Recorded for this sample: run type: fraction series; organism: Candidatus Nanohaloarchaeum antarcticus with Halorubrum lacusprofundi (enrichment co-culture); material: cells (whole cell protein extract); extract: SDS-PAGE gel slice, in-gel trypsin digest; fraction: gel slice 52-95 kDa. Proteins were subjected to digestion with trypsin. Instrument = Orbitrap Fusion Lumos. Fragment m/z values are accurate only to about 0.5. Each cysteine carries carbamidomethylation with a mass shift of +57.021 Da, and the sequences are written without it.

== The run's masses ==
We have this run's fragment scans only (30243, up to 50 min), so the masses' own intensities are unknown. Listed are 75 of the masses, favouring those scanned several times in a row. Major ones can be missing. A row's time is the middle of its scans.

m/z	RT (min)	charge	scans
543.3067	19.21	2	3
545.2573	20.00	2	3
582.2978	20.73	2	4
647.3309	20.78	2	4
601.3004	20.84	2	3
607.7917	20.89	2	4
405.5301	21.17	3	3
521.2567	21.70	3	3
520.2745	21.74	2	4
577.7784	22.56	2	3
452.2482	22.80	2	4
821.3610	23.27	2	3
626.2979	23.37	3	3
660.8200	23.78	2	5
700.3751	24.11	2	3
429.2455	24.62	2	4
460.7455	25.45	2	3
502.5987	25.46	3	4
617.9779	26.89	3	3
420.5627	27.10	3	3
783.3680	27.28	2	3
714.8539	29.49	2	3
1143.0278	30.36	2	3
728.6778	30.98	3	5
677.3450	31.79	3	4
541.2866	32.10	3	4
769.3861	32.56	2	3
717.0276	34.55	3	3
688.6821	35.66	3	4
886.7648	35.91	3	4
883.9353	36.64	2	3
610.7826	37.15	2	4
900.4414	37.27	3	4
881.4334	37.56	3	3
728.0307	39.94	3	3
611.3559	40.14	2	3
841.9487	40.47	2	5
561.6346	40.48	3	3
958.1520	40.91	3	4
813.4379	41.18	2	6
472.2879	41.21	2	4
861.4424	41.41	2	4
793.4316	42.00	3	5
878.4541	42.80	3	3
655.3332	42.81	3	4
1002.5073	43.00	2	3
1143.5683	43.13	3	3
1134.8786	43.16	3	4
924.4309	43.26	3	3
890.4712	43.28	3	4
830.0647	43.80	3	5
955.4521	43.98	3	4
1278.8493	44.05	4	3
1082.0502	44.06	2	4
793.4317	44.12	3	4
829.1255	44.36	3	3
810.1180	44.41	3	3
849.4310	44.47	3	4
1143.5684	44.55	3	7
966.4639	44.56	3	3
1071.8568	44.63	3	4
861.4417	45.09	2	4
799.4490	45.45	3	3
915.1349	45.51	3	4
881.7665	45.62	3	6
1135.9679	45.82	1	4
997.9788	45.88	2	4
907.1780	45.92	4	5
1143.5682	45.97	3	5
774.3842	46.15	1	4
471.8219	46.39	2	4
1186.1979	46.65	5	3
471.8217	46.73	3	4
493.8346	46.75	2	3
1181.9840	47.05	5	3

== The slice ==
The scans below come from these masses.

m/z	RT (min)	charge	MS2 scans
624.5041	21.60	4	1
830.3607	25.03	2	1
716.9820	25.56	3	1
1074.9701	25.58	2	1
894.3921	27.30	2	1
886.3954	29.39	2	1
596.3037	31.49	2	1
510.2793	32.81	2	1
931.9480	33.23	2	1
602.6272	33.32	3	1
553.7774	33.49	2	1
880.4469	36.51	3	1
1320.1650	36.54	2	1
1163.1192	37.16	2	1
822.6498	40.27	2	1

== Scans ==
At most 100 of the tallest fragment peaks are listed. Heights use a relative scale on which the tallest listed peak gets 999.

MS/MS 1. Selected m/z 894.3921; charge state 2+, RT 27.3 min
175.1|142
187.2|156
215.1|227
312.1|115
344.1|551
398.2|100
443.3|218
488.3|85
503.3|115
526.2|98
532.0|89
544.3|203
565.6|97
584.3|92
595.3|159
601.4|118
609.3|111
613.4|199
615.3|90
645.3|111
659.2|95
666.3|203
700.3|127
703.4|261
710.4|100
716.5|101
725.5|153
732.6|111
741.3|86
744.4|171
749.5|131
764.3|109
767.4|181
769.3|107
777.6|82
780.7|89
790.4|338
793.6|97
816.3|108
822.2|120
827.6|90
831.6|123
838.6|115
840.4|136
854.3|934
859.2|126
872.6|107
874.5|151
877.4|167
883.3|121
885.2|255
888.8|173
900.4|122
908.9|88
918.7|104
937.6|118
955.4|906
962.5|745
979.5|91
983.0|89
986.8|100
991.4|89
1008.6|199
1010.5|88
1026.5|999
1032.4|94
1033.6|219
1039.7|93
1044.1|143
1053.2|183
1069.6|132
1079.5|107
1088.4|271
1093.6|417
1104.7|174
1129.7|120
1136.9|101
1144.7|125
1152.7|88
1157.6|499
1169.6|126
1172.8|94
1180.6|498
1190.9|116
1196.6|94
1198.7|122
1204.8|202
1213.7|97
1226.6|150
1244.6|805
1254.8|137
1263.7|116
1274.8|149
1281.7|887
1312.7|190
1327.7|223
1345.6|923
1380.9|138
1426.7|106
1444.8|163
Ion assignments:
- 175.1: y1
- 609.3: y5
- 666.3: y6
- 767.4: y7
- 854.3: y8
- 955.4: y9
- 1026.5: y10
- 1157.6: y11
- 1244.6: y12
- 1345.6: y13
- 1444.8: y14
- 215.1: b2
- 344.1: b3
- 443.3: b4
- 544.3: b5
- 526.2: b5-18
- 613.4: b6-18
- 744.4: b7-18
- 187.2: a2
Hits:
1. DVEVTSMATSTGSM(ox)AER	confident, 99%

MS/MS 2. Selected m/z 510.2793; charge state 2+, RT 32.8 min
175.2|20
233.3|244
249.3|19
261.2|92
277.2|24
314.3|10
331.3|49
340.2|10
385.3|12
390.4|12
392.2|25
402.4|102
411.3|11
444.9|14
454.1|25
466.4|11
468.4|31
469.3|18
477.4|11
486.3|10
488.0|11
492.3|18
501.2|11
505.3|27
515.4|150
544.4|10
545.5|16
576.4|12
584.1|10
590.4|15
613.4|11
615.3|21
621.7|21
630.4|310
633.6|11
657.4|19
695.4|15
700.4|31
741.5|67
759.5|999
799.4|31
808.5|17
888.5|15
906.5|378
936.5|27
Ion assignments:
- 175.2: y1
- 331.3: y3
- 402.4: y4
- 515.4: y5
- 630.4: y6
- 759.5: y7
- 906.5: y8
- 454.1: y8^2
- 261.2: b2
- 505.3: b4
- 741.5: y7-18
- 233.3: a2
Hits:
1. LFEDLAGVR	confident, 99%

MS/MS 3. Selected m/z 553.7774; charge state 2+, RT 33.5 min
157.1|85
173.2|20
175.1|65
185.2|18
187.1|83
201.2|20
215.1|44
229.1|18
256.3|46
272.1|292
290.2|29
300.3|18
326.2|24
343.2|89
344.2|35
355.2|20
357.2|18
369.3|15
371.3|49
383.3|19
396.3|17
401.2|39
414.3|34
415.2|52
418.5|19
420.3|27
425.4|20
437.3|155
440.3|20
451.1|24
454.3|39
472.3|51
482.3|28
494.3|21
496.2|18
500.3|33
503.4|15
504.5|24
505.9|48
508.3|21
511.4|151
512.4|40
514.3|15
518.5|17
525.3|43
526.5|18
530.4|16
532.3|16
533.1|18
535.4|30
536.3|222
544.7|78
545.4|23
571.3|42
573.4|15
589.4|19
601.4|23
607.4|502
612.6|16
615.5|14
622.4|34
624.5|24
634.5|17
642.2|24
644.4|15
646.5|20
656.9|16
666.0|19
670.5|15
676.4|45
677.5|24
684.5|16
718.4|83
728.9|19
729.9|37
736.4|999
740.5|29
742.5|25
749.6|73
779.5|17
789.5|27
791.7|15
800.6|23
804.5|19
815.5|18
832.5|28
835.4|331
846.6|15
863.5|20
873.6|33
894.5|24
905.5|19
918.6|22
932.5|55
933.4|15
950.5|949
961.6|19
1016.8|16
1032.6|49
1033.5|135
Ion assignments:
- 175.1: y1
- 290.2: y2
- 437.3: y3
- 536.3: y4
- 607.4: y5
- 736.4: y6
- 835.4: y7
- 950.5: y8
- 525.3: y9^2
- 157.1: b2
- 272.1: b3
- 371.3: b4
- 500.3: b5
- 571.3: b6
- 420.3: y3-17
- 718.4: y6-18
- 1032.6: y9-17
- 482.3: b5-18
- 343.2: a4
- 472.3: a5
- 789.5: a8
Hits:
1. GVDVEAVFDR	confident, 99%

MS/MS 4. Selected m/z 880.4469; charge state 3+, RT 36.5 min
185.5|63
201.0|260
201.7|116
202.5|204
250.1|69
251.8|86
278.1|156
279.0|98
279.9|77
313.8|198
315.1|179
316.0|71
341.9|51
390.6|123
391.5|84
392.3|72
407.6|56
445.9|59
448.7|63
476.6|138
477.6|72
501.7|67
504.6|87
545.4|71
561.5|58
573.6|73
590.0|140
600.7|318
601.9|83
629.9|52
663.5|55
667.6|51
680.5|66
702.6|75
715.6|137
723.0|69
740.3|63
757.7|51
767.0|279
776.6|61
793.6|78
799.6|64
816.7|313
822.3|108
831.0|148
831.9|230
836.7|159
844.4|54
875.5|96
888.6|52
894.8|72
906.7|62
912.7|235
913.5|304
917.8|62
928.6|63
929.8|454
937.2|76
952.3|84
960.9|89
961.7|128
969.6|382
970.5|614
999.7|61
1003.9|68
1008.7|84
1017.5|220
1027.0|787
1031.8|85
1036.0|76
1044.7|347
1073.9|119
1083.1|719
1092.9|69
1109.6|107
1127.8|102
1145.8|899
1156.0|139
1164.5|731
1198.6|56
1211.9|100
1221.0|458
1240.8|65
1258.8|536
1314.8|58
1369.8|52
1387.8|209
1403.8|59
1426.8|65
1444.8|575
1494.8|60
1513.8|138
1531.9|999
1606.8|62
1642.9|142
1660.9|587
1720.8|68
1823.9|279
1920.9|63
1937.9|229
Ion assignments:
- 600.7: y5
- 715.6: y6
- 929.8: y8
- 1044.7: y9
- 1145.8: y10
- 573.6: y10^2
- 1258.8: y11
- 629.9: y11^2
- 1387.8: y12
- 1444.8: y13
- 723.0: y13^2
- 1531.9: y14
- 1660.9: y15
- 831.0: y15^2
- 1937.9: y17
- 969.6: y17^2
- 1164.5: y20^2
- 776.6: y20^3
- 1221.0: y21^2
- 702.6: b6
- 1494.8: b13
- 1127.8: y10-18
- 1240.8: y11-18
- 1369.8: y12-18
- 1426.8: y13-18
- 1513.8: y14-18
- 1642.9: y15-18
- 822.3: y15-18^2
- 1073.9: y19-18^2
- 961.7: b8-18
- 561.5: a5
- 476.6: b4 or y13-18^3
- 816.7: y7 or b7
- 960.9: y17-18^2 or y17-17^2
- 1211.9: b21^2 or y21-18^2
- 1823.9: y16 or b16
- 601.9: y5 13C
Hits:
1. AQLYLLNYESGEITDLTDRPEAK	confident, 99%

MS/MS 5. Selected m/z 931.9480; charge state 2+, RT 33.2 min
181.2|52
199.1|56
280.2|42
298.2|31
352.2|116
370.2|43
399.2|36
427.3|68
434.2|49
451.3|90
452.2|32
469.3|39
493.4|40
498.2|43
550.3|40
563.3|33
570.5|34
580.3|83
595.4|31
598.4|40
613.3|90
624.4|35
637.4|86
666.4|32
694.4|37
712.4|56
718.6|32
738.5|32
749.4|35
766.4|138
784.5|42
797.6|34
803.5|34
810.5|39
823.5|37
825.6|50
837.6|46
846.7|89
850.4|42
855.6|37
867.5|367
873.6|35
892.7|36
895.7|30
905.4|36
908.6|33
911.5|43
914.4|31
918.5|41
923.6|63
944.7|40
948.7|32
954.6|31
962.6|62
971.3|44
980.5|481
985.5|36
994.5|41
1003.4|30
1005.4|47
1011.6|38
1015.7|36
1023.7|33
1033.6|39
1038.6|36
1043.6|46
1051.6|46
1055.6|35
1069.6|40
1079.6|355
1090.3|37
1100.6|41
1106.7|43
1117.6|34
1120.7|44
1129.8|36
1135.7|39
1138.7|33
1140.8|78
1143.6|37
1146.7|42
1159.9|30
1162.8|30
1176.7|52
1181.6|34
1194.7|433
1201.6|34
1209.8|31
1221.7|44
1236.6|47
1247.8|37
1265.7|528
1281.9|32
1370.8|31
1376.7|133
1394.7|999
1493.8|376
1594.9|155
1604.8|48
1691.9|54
Ion assignments: nothing assigned
Hits: unassigned

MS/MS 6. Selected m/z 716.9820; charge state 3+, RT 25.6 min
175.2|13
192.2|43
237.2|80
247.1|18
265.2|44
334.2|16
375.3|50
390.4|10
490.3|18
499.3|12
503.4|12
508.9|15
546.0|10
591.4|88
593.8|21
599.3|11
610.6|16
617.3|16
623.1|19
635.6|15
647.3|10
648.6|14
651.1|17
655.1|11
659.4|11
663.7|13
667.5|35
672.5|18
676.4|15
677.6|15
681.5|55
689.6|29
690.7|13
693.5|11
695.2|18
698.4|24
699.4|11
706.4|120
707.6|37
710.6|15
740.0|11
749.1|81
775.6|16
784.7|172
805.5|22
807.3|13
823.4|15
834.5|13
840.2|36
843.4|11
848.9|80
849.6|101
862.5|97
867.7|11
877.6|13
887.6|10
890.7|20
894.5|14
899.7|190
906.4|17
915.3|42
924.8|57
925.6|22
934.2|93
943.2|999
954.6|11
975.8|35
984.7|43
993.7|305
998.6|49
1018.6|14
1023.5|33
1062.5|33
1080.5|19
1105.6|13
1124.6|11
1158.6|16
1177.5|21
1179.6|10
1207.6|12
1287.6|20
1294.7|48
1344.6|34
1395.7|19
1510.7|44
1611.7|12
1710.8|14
Ion assignments:
- 375.3: y3
- 591.4: y5
- 706.4: y6
- 805.5: y7
- 862.5: y8
- 1062.5: y10
- 1177.5: y11
- 667.5: y12^2
- 749.1: y13^2
- 784.7: y14^2
- 848.9: y15^2
- 899.7: y16^2
- 943.2: y17^2
- 993.7: y18^2
- 265.2: b2
- 1158.6: b10
- 1287.6: b11
- 1344.6: b12
- 840.2: y15-18^2
- 890.7: y16-18^2
- 934.2: y17-18^2
- 984.7: y18-18^2
- 237.2: a2
- 707.6: y6 13C
Hits:
1. YTSTEAYRDAEGVDTDAER	confident, 99%

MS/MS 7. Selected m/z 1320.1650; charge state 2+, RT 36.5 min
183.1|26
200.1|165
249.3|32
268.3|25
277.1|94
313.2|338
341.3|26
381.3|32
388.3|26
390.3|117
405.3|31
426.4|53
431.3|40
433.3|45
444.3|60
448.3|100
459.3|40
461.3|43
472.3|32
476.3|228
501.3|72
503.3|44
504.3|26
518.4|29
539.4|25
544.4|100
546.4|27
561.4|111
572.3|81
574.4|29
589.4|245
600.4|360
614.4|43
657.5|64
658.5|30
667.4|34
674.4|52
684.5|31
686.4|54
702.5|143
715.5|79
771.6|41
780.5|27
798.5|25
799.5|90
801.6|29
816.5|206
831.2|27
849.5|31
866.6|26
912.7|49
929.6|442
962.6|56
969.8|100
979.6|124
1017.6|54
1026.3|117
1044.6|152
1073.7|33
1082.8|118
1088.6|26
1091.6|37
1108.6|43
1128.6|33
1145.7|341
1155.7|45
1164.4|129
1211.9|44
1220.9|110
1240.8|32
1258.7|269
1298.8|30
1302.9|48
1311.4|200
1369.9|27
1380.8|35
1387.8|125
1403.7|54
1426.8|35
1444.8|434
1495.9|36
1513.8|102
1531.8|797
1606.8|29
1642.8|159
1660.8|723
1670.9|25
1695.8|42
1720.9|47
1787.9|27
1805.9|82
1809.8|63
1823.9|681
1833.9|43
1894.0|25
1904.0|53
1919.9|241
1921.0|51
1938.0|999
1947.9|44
Same neutral mass as scan 4, in a different charge state and at about the same time. The peaks in common include scan 4's y12, y13, y14, y15, y17, y17^2, y20^2 and y21^2.
Ion assignments:
- 444.3: y4
- 600.4: y5
- 715.5: y6
- 929.6: y8
- 1044.6: y9
- 1145.7: y10
- 1258.7: y11
- 1387.8: y12
- 1444.8: y13
- 1531.8: y14
- 1660.8: y15
- 1823.9: y16
- 1938.0: y17
- 969.8: y17^2
- 1026.3: y18^2
- 1082.8: y19^2
- 1164.4: y20^2
- 1220.9: y21^2
- 200.1: b2
- 313.2: b3
- 476.3: b4
- 589.4: b5
- 702.5: b6
- 979.6: b8
- 1108.6: b9
- 426.4: y4-18
- 1128.6: y10-17
- 1240.8: y11-18
- 1369.9: y12-18
- 1426.8: y13-18
- 1513.8: y14-18
- 1642.8: y15-18
- 1919.9: y17-18
- 183.1: b2-17
- 459.3: b4-17
- 572.3: b5-17
- 684.5: b6-18
- 962.6: b8-17
- 1091.6: b9-17
- 448.3: a4
- 561.4: a5
- 674.4: a6
- 799.5: b7-17 or y7-17
- 816.5: y7 or b7
- 1805.9: b16-18 or y16-18
- 1311.4: parent-18^2
Hits:
1. AQLYLLNYESGEITDLTDRPEAK	confident, 99%

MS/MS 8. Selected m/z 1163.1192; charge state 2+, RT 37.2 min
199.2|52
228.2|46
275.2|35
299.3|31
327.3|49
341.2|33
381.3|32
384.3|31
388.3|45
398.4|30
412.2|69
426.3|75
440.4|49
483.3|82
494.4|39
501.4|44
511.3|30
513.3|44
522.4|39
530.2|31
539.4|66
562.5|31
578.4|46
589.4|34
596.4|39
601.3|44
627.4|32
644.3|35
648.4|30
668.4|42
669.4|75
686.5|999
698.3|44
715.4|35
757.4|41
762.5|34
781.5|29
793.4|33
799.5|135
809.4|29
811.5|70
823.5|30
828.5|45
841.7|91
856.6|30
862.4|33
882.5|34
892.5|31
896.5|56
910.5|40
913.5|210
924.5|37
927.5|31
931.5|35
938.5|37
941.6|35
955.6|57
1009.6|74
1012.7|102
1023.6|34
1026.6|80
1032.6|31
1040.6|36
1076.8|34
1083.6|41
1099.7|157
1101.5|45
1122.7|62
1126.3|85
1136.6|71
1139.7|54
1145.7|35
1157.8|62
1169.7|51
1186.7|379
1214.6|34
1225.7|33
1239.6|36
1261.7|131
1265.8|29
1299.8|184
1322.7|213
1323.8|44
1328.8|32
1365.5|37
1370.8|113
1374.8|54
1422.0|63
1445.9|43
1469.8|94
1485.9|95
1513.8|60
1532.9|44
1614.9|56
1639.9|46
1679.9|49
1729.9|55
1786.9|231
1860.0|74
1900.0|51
Ion assignments:
- 275.2: y3
- 388.3: y4
- 589.4: y6
- 686.5: y7
- 799.5: y8
- 913.5: y9
- 1012.7: y10
- 1099.7: y11
- 1186.7: y12
- 1299.8: y13
- 1370.8: y14
- 1485.9: y15
- 1614.9: y16
- 1729.9: y17
- 1786.9: y18
- 1900.0: y19
- 199.2: b2
- 426.3: b4
- 539.4: b5
- 596.4: b6
- 955.6: b9
- 1026.6: b10
- 1139.7: b11
- 1639.9: b16
- 668.4: y7-18
- 669.4: y7-17
- 781.5: y8-18
- 896.5: y9-17
- 1169.7: y12-17
- 522.4: b5-17
- 578.4: b6-18
- 823.5: b8-17
- 938.5: b9-17
- 1009.6: b10-17
- 1122.7: b11-17
- 398.4: a4
- 511.3: a5
- 927.5: a9
Hits:
1. VVLNLGDEDAISSVNIPSNLAGK	confident, 99%

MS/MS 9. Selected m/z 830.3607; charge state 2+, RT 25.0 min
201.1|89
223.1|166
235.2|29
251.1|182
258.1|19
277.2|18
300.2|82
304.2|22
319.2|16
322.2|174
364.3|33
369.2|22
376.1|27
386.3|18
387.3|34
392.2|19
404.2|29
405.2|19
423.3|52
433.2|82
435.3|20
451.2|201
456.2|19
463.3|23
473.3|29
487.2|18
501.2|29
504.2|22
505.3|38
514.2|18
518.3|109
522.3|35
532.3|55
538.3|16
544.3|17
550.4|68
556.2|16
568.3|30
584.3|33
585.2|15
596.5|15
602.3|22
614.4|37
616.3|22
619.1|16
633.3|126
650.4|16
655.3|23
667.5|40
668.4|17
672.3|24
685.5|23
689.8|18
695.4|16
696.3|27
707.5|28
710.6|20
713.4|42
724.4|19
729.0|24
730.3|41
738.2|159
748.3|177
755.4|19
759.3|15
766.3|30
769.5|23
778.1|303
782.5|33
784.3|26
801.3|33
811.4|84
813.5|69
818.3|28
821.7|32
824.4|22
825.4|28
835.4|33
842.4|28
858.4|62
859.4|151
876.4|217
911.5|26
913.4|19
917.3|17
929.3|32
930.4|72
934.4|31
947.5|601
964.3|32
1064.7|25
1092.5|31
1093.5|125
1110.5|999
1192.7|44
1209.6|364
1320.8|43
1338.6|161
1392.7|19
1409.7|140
Ion assignments:
- 404.2: y3
- 518.3: y4
- 633.3: y5
- 748.3: y6
- 876.4: y7
- 947.5: y8
- 1110.5: y9
- 1209.6: y10
- 1338.6: y11
- 1409.7: y12
- 251.1: b2
- 322.2: b3
- 451.2: b4
- 550.4: b5
- 713.4: b6
- 784.3: b7
- 387.3: y3-17
- 501.2: y4-17
- 616.3: y5-17
- 730.3: y6-18
- 858.4: y7-18
- 859.4: y7-17
- 929.3: y8-18
- 930.4: y8-17
- 1092.5: y9-18
- 1093.5: y9-17
- 778.1: y13-18^2
- 304.2: b3-18
- 433.2: b4-18
- 532.3: b5-18
- 766.3: b7-18
- 223.1: a2
- 423.3: a4
- 522.3: a5
Hits:
1. SYAEVYAQDDNQEK	confident, 99%

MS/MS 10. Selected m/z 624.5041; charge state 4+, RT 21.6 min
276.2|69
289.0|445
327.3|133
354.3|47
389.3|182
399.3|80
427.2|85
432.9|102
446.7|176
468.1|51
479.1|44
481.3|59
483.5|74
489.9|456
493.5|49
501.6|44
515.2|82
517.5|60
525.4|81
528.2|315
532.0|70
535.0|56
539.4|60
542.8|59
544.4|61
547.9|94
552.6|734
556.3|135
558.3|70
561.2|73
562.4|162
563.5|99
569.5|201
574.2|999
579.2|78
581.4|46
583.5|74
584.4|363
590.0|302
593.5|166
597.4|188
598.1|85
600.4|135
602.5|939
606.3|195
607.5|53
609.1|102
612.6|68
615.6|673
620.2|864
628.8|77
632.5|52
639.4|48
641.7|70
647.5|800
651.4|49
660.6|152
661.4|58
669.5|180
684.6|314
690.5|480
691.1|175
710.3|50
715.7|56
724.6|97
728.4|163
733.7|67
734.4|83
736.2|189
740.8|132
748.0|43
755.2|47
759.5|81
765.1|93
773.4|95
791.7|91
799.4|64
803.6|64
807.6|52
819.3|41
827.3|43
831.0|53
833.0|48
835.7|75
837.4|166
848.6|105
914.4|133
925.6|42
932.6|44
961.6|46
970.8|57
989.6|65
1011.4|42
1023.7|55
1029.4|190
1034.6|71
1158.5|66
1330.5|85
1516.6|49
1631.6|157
Ion assignments:
- 276.2: y2
- 552.6: y4
- 432.9: y6^2
- 547.9: y8^2
- 583.5: y9^2
- 669.5: y11^2
- 446.7: y11^3
- 489.9: y12^3
- 791.7: y13^2
- 528.2: y13^3
- 590.0: y15^3
- 647.5: y17^3
- 736.2: y19^3
- 765.1: y20^3
- 427.2: b4
- 556.3: b5
- 728.4: b7
- 799.4: b8
- 914.4: b9
- 1029.4: b10
- 515.2: b10^2
- 1158.5: b11
- 1330.5: b13
- 1516.6: b15
- 1631.6: b16
- 740.8: b20^3
- 660.6: y11-18^2
- 710.3: b7-18
- 1011.4: b10-18
- 399.3: a4
- 690.5: y18^3 or y5-18
- 620.2: parent-18^4
Hits:
1. SDSHEGDADDEGDADDRRFETR	confident, 99%

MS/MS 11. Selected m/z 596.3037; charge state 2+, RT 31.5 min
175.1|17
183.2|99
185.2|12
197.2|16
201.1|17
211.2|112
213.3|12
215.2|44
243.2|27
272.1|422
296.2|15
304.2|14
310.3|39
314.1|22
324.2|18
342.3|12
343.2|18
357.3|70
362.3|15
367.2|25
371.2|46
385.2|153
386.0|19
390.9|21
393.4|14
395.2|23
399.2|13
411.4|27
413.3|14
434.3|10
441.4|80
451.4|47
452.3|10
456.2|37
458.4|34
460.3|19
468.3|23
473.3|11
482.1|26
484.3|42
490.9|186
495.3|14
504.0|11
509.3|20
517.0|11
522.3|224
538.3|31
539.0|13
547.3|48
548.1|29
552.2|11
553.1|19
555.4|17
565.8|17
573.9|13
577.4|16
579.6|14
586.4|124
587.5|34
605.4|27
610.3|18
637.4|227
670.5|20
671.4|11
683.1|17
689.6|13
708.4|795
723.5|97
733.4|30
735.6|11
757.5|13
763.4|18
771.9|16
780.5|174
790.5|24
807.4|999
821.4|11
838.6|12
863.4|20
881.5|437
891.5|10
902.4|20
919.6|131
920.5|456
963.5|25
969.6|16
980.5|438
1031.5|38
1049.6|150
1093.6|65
Ion assignments:
- 451.4: y3
- 522.3: y4
- 637.4: y5
- 708.4: y6
- 807.4: y7
- 920.5: y8
- 1049.6: y9
- 272.1: b3
- 385.2: b4
- 484.3: b5
- 670.5: b7
- 790.5: y7-17
- 1031.5: y9-18
- 367.2: b4-18
- 538.3: b6-17
- 723.5: b8-18
- 357.3: a4
- 386.0: b4 13C
- 452.3: y3 13C
- 671.4: b7 13C
Hits:
1. AAEIVADAFER	confident, 99%

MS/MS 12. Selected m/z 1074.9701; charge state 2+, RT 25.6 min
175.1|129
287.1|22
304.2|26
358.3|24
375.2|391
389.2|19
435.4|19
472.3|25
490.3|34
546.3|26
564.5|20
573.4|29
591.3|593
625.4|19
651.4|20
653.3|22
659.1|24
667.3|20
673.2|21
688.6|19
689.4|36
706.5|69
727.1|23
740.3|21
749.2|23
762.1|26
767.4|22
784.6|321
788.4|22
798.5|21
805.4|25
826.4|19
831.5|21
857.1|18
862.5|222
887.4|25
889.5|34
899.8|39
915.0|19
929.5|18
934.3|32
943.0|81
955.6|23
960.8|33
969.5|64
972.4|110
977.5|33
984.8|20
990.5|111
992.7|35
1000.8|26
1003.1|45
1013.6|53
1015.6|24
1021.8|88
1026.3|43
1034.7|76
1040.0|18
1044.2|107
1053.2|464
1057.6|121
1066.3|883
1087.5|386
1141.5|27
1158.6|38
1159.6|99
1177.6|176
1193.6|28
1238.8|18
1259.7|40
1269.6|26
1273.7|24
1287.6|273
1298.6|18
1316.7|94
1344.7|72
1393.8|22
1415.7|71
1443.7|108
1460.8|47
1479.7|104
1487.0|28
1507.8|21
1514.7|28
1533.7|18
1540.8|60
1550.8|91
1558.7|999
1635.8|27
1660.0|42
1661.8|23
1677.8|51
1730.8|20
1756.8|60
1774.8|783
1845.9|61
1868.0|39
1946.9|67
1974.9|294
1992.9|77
Same neutral mass as scan 6, in a different charge state and at about the same time. Recurring here: that scan's y3, y5, y6, y7, y8, y11, y14^2 and y17^2.
Ion assignments:
- 175.1: y1
- 304.2: y2
- 375.2: y3
- 490.3: y4
- 591.3: y5
- 706.5: y6
- 805.4: y7
- 862.5: y8
- 1177.6: y11
- 784.6: y14^2
- 943.0: y17^2
- 653.3: b6
- 972.4: b8
- 1087.5: b9
- 1158.6: b10
- 1287.6: b11
- 1344.7: b12
- 1443.7: b13
- 1558.7: b14
- 1774.8: b16
- 1845.9: b17
- 1974.9: b18
- 287.1: y2-17
- 472.3: y4-18
- 573.4: y5-18
- 689.4: y6-17
- 1159.6: y11-18
- 1479.7: y13-17
- 1550.8: y14-17
- 798.5: b7-18
- 955.6: b8-17
- 1141.5: b10-17
- 1269.6: b11-18
- 1540.8: b14-18
- 1756.8: b16-18
- 1259.7: a11
- 1415.7: a13
- 1946.9: a18
- 1316.7: y12-17 or a12
- 1066.3: parent-18^2
Hits:
1. YTSTEAYRDAEGVDTDAER	confident, 99%

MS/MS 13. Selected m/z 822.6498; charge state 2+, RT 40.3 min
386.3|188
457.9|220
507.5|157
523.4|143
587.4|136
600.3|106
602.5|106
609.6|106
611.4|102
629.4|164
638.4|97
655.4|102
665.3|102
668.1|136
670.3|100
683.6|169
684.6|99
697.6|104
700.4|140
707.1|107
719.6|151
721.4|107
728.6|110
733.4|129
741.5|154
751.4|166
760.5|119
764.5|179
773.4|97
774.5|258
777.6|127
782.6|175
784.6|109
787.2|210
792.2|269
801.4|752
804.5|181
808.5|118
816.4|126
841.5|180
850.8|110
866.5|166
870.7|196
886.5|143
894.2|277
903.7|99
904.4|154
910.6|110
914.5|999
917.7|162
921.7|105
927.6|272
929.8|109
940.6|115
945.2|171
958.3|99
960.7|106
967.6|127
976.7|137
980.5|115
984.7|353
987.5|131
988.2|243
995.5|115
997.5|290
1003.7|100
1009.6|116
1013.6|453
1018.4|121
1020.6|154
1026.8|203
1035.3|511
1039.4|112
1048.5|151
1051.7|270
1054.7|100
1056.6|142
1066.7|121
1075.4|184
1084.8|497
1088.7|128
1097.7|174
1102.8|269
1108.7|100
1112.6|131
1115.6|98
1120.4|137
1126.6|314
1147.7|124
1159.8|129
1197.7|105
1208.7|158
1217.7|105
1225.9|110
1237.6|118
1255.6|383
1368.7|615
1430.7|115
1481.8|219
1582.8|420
Ion assignments: nothing assigned
Hits: no confident match

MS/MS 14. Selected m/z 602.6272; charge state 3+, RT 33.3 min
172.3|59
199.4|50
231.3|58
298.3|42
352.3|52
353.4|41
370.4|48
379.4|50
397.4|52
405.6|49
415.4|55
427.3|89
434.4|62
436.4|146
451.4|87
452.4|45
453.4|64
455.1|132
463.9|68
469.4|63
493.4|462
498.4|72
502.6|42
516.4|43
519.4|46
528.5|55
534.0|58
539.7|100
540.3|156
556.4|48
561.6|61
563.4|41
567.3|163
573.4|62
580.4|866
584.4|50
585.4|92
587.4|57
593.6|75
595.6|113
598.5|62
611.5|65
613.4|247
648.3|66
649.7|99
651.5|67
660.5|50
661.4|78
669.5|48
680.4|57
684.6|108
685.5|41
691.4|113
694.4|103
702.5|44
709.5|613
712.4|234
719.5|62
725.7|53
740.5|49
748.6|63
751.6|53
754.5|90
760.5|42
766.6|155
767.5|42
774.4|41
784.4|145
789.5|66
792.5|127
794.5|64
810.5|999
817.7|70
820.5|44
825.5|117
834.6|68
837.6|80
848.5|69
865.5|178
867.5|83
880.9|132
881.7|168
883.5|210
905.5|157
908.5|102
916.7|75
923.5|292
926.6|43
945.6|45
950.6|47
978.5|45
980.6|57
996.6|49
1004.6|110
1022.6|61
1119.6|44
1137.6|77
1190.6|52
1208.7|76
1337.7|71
Ion assignments:
- 379.4: y3
- 436.4: y4
- 493.4: y5
- 580.4: y6
- 709.5: y7
- 810.5: y8
- 923.5: y9
- 1022.6: y10
- 1137.6: y11
- 1337.7: y13
- 370.4: b4
- 469.4: b5
- 598.5: b6
- 784.4: b8
- 883.5: b9
- 996.6: b10
- 691.4: y7-18
- 792.5: y8-18
- 1004.6: y10-18
- 1119.6: y11-18
- 1190.6: y12-18
- 352.3: b4-18
- 451.4: b5-18
- 651.5: b7-18
- 865.5: b9-18
- 540.3: b11-18^2
Hits:
1. GNPTVEADVLTESGGFGR	confident, 99%

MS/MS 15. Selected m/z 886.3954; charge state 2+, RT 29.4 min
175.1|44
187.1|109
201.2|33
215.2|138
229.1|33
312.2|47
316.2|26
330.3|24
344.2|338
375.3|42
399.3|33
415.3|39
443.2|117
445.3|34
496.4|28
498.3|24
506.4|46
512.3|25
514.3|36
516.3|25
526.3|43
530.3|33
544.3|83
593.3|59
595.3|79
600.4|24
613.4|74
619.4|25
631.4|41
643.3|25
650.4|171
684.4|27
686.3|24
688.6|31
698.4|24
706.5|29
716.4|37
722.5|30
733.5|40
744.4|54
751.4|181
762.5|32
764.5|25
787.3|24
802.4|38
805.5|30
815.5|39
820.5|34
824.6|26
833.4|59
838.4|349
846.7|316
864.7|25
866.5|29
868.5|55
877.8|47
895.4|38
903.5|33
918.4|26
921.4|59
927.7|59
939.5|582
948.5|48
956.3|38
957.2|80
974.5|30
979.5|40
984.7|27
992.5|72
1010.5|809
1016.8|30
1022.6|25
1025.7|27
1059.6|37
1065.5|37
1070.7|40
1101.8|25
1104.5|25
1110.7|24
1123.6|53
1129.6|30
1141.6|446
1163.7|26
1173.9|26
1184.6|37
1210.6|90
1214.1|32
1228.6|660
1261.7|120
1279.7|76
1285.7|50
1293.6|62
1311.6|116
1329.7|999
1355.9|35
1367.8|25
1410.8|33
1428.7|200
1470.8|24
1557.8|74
Relative to scan 1, the neutral mass is about 15.99 Da lighter. Recurring here: that scan's b2, b3, b4, b5 and y1. Moved by the same mass: that scan's y5 to 593.3, y6 to 650.4, y7 to 751.4, y8 to 838.4, y9 to 939.5.
Ion assignments:
- 175.1: y1
- 375.3: y3
- 593.3: y5
- 650.4: y6
- 751.4: y7
- 838.4: y8
- 939.5: y9
- 1010.5: y10
- 1141.6: y11
- 1228.6: y12
- 1329.7: y13
- 1428.7: y14
- 1557.8: y15
- 215.2: b2
- 344.2: b3
- 443.2: b4
- 544.3: b5
- 631.4: b6
- 762.5: b7
- 833.4: b8
- 733.5: y7-18
- 921.4: y9-18
- 992.5: y10-18
- 1123.6: y11-18
- 1210.6: y12-18
- 1311.6: y13-18
- 1410.8: y14-18
- 526.3: b5-18
- 613.4: b6-18
- 744.4: b7-18
- 815.5: b8-18
- 1104.5: b11-18
- 187.1: a2
- 316.2: a3
- 415.3: a4
- 516.3: a5
Hits:
1. DVEVTSMATSTGSMAER	confident, 99%

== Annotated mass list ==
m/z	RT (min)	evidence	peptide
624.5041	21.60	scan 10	SDSHEGDADDEGDADDRRFETR
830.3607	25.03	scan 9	SYAEVYAQDDNQEK
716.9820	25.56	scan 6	YTSTEAYRDAEGVDTDAER
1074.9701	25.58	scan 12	YTSTEAYRDAEGVDTDAER
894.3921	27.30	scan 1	DVEVTSMATSTGSM(ox)AER
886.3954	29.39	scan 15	DVEVTSMATSTGSMAER
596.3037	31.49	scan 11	AAEIVADAFER
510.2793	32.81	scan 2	LFEDLAGVR
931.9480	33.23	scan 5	not assigned
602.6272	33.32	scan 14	GNPTVEADVLTESGGFGR
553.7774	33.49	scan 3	GVDVEAVFDR
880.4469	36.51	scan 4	AQLYLLNYESGEITDLTDRPEAK
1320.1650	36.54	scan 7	AQLYLLNYESGEITDLTDRPEAK
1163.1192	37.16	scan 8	VVLNLGDEDAISSVNIPSNLAGK
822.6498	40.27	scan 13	not assigned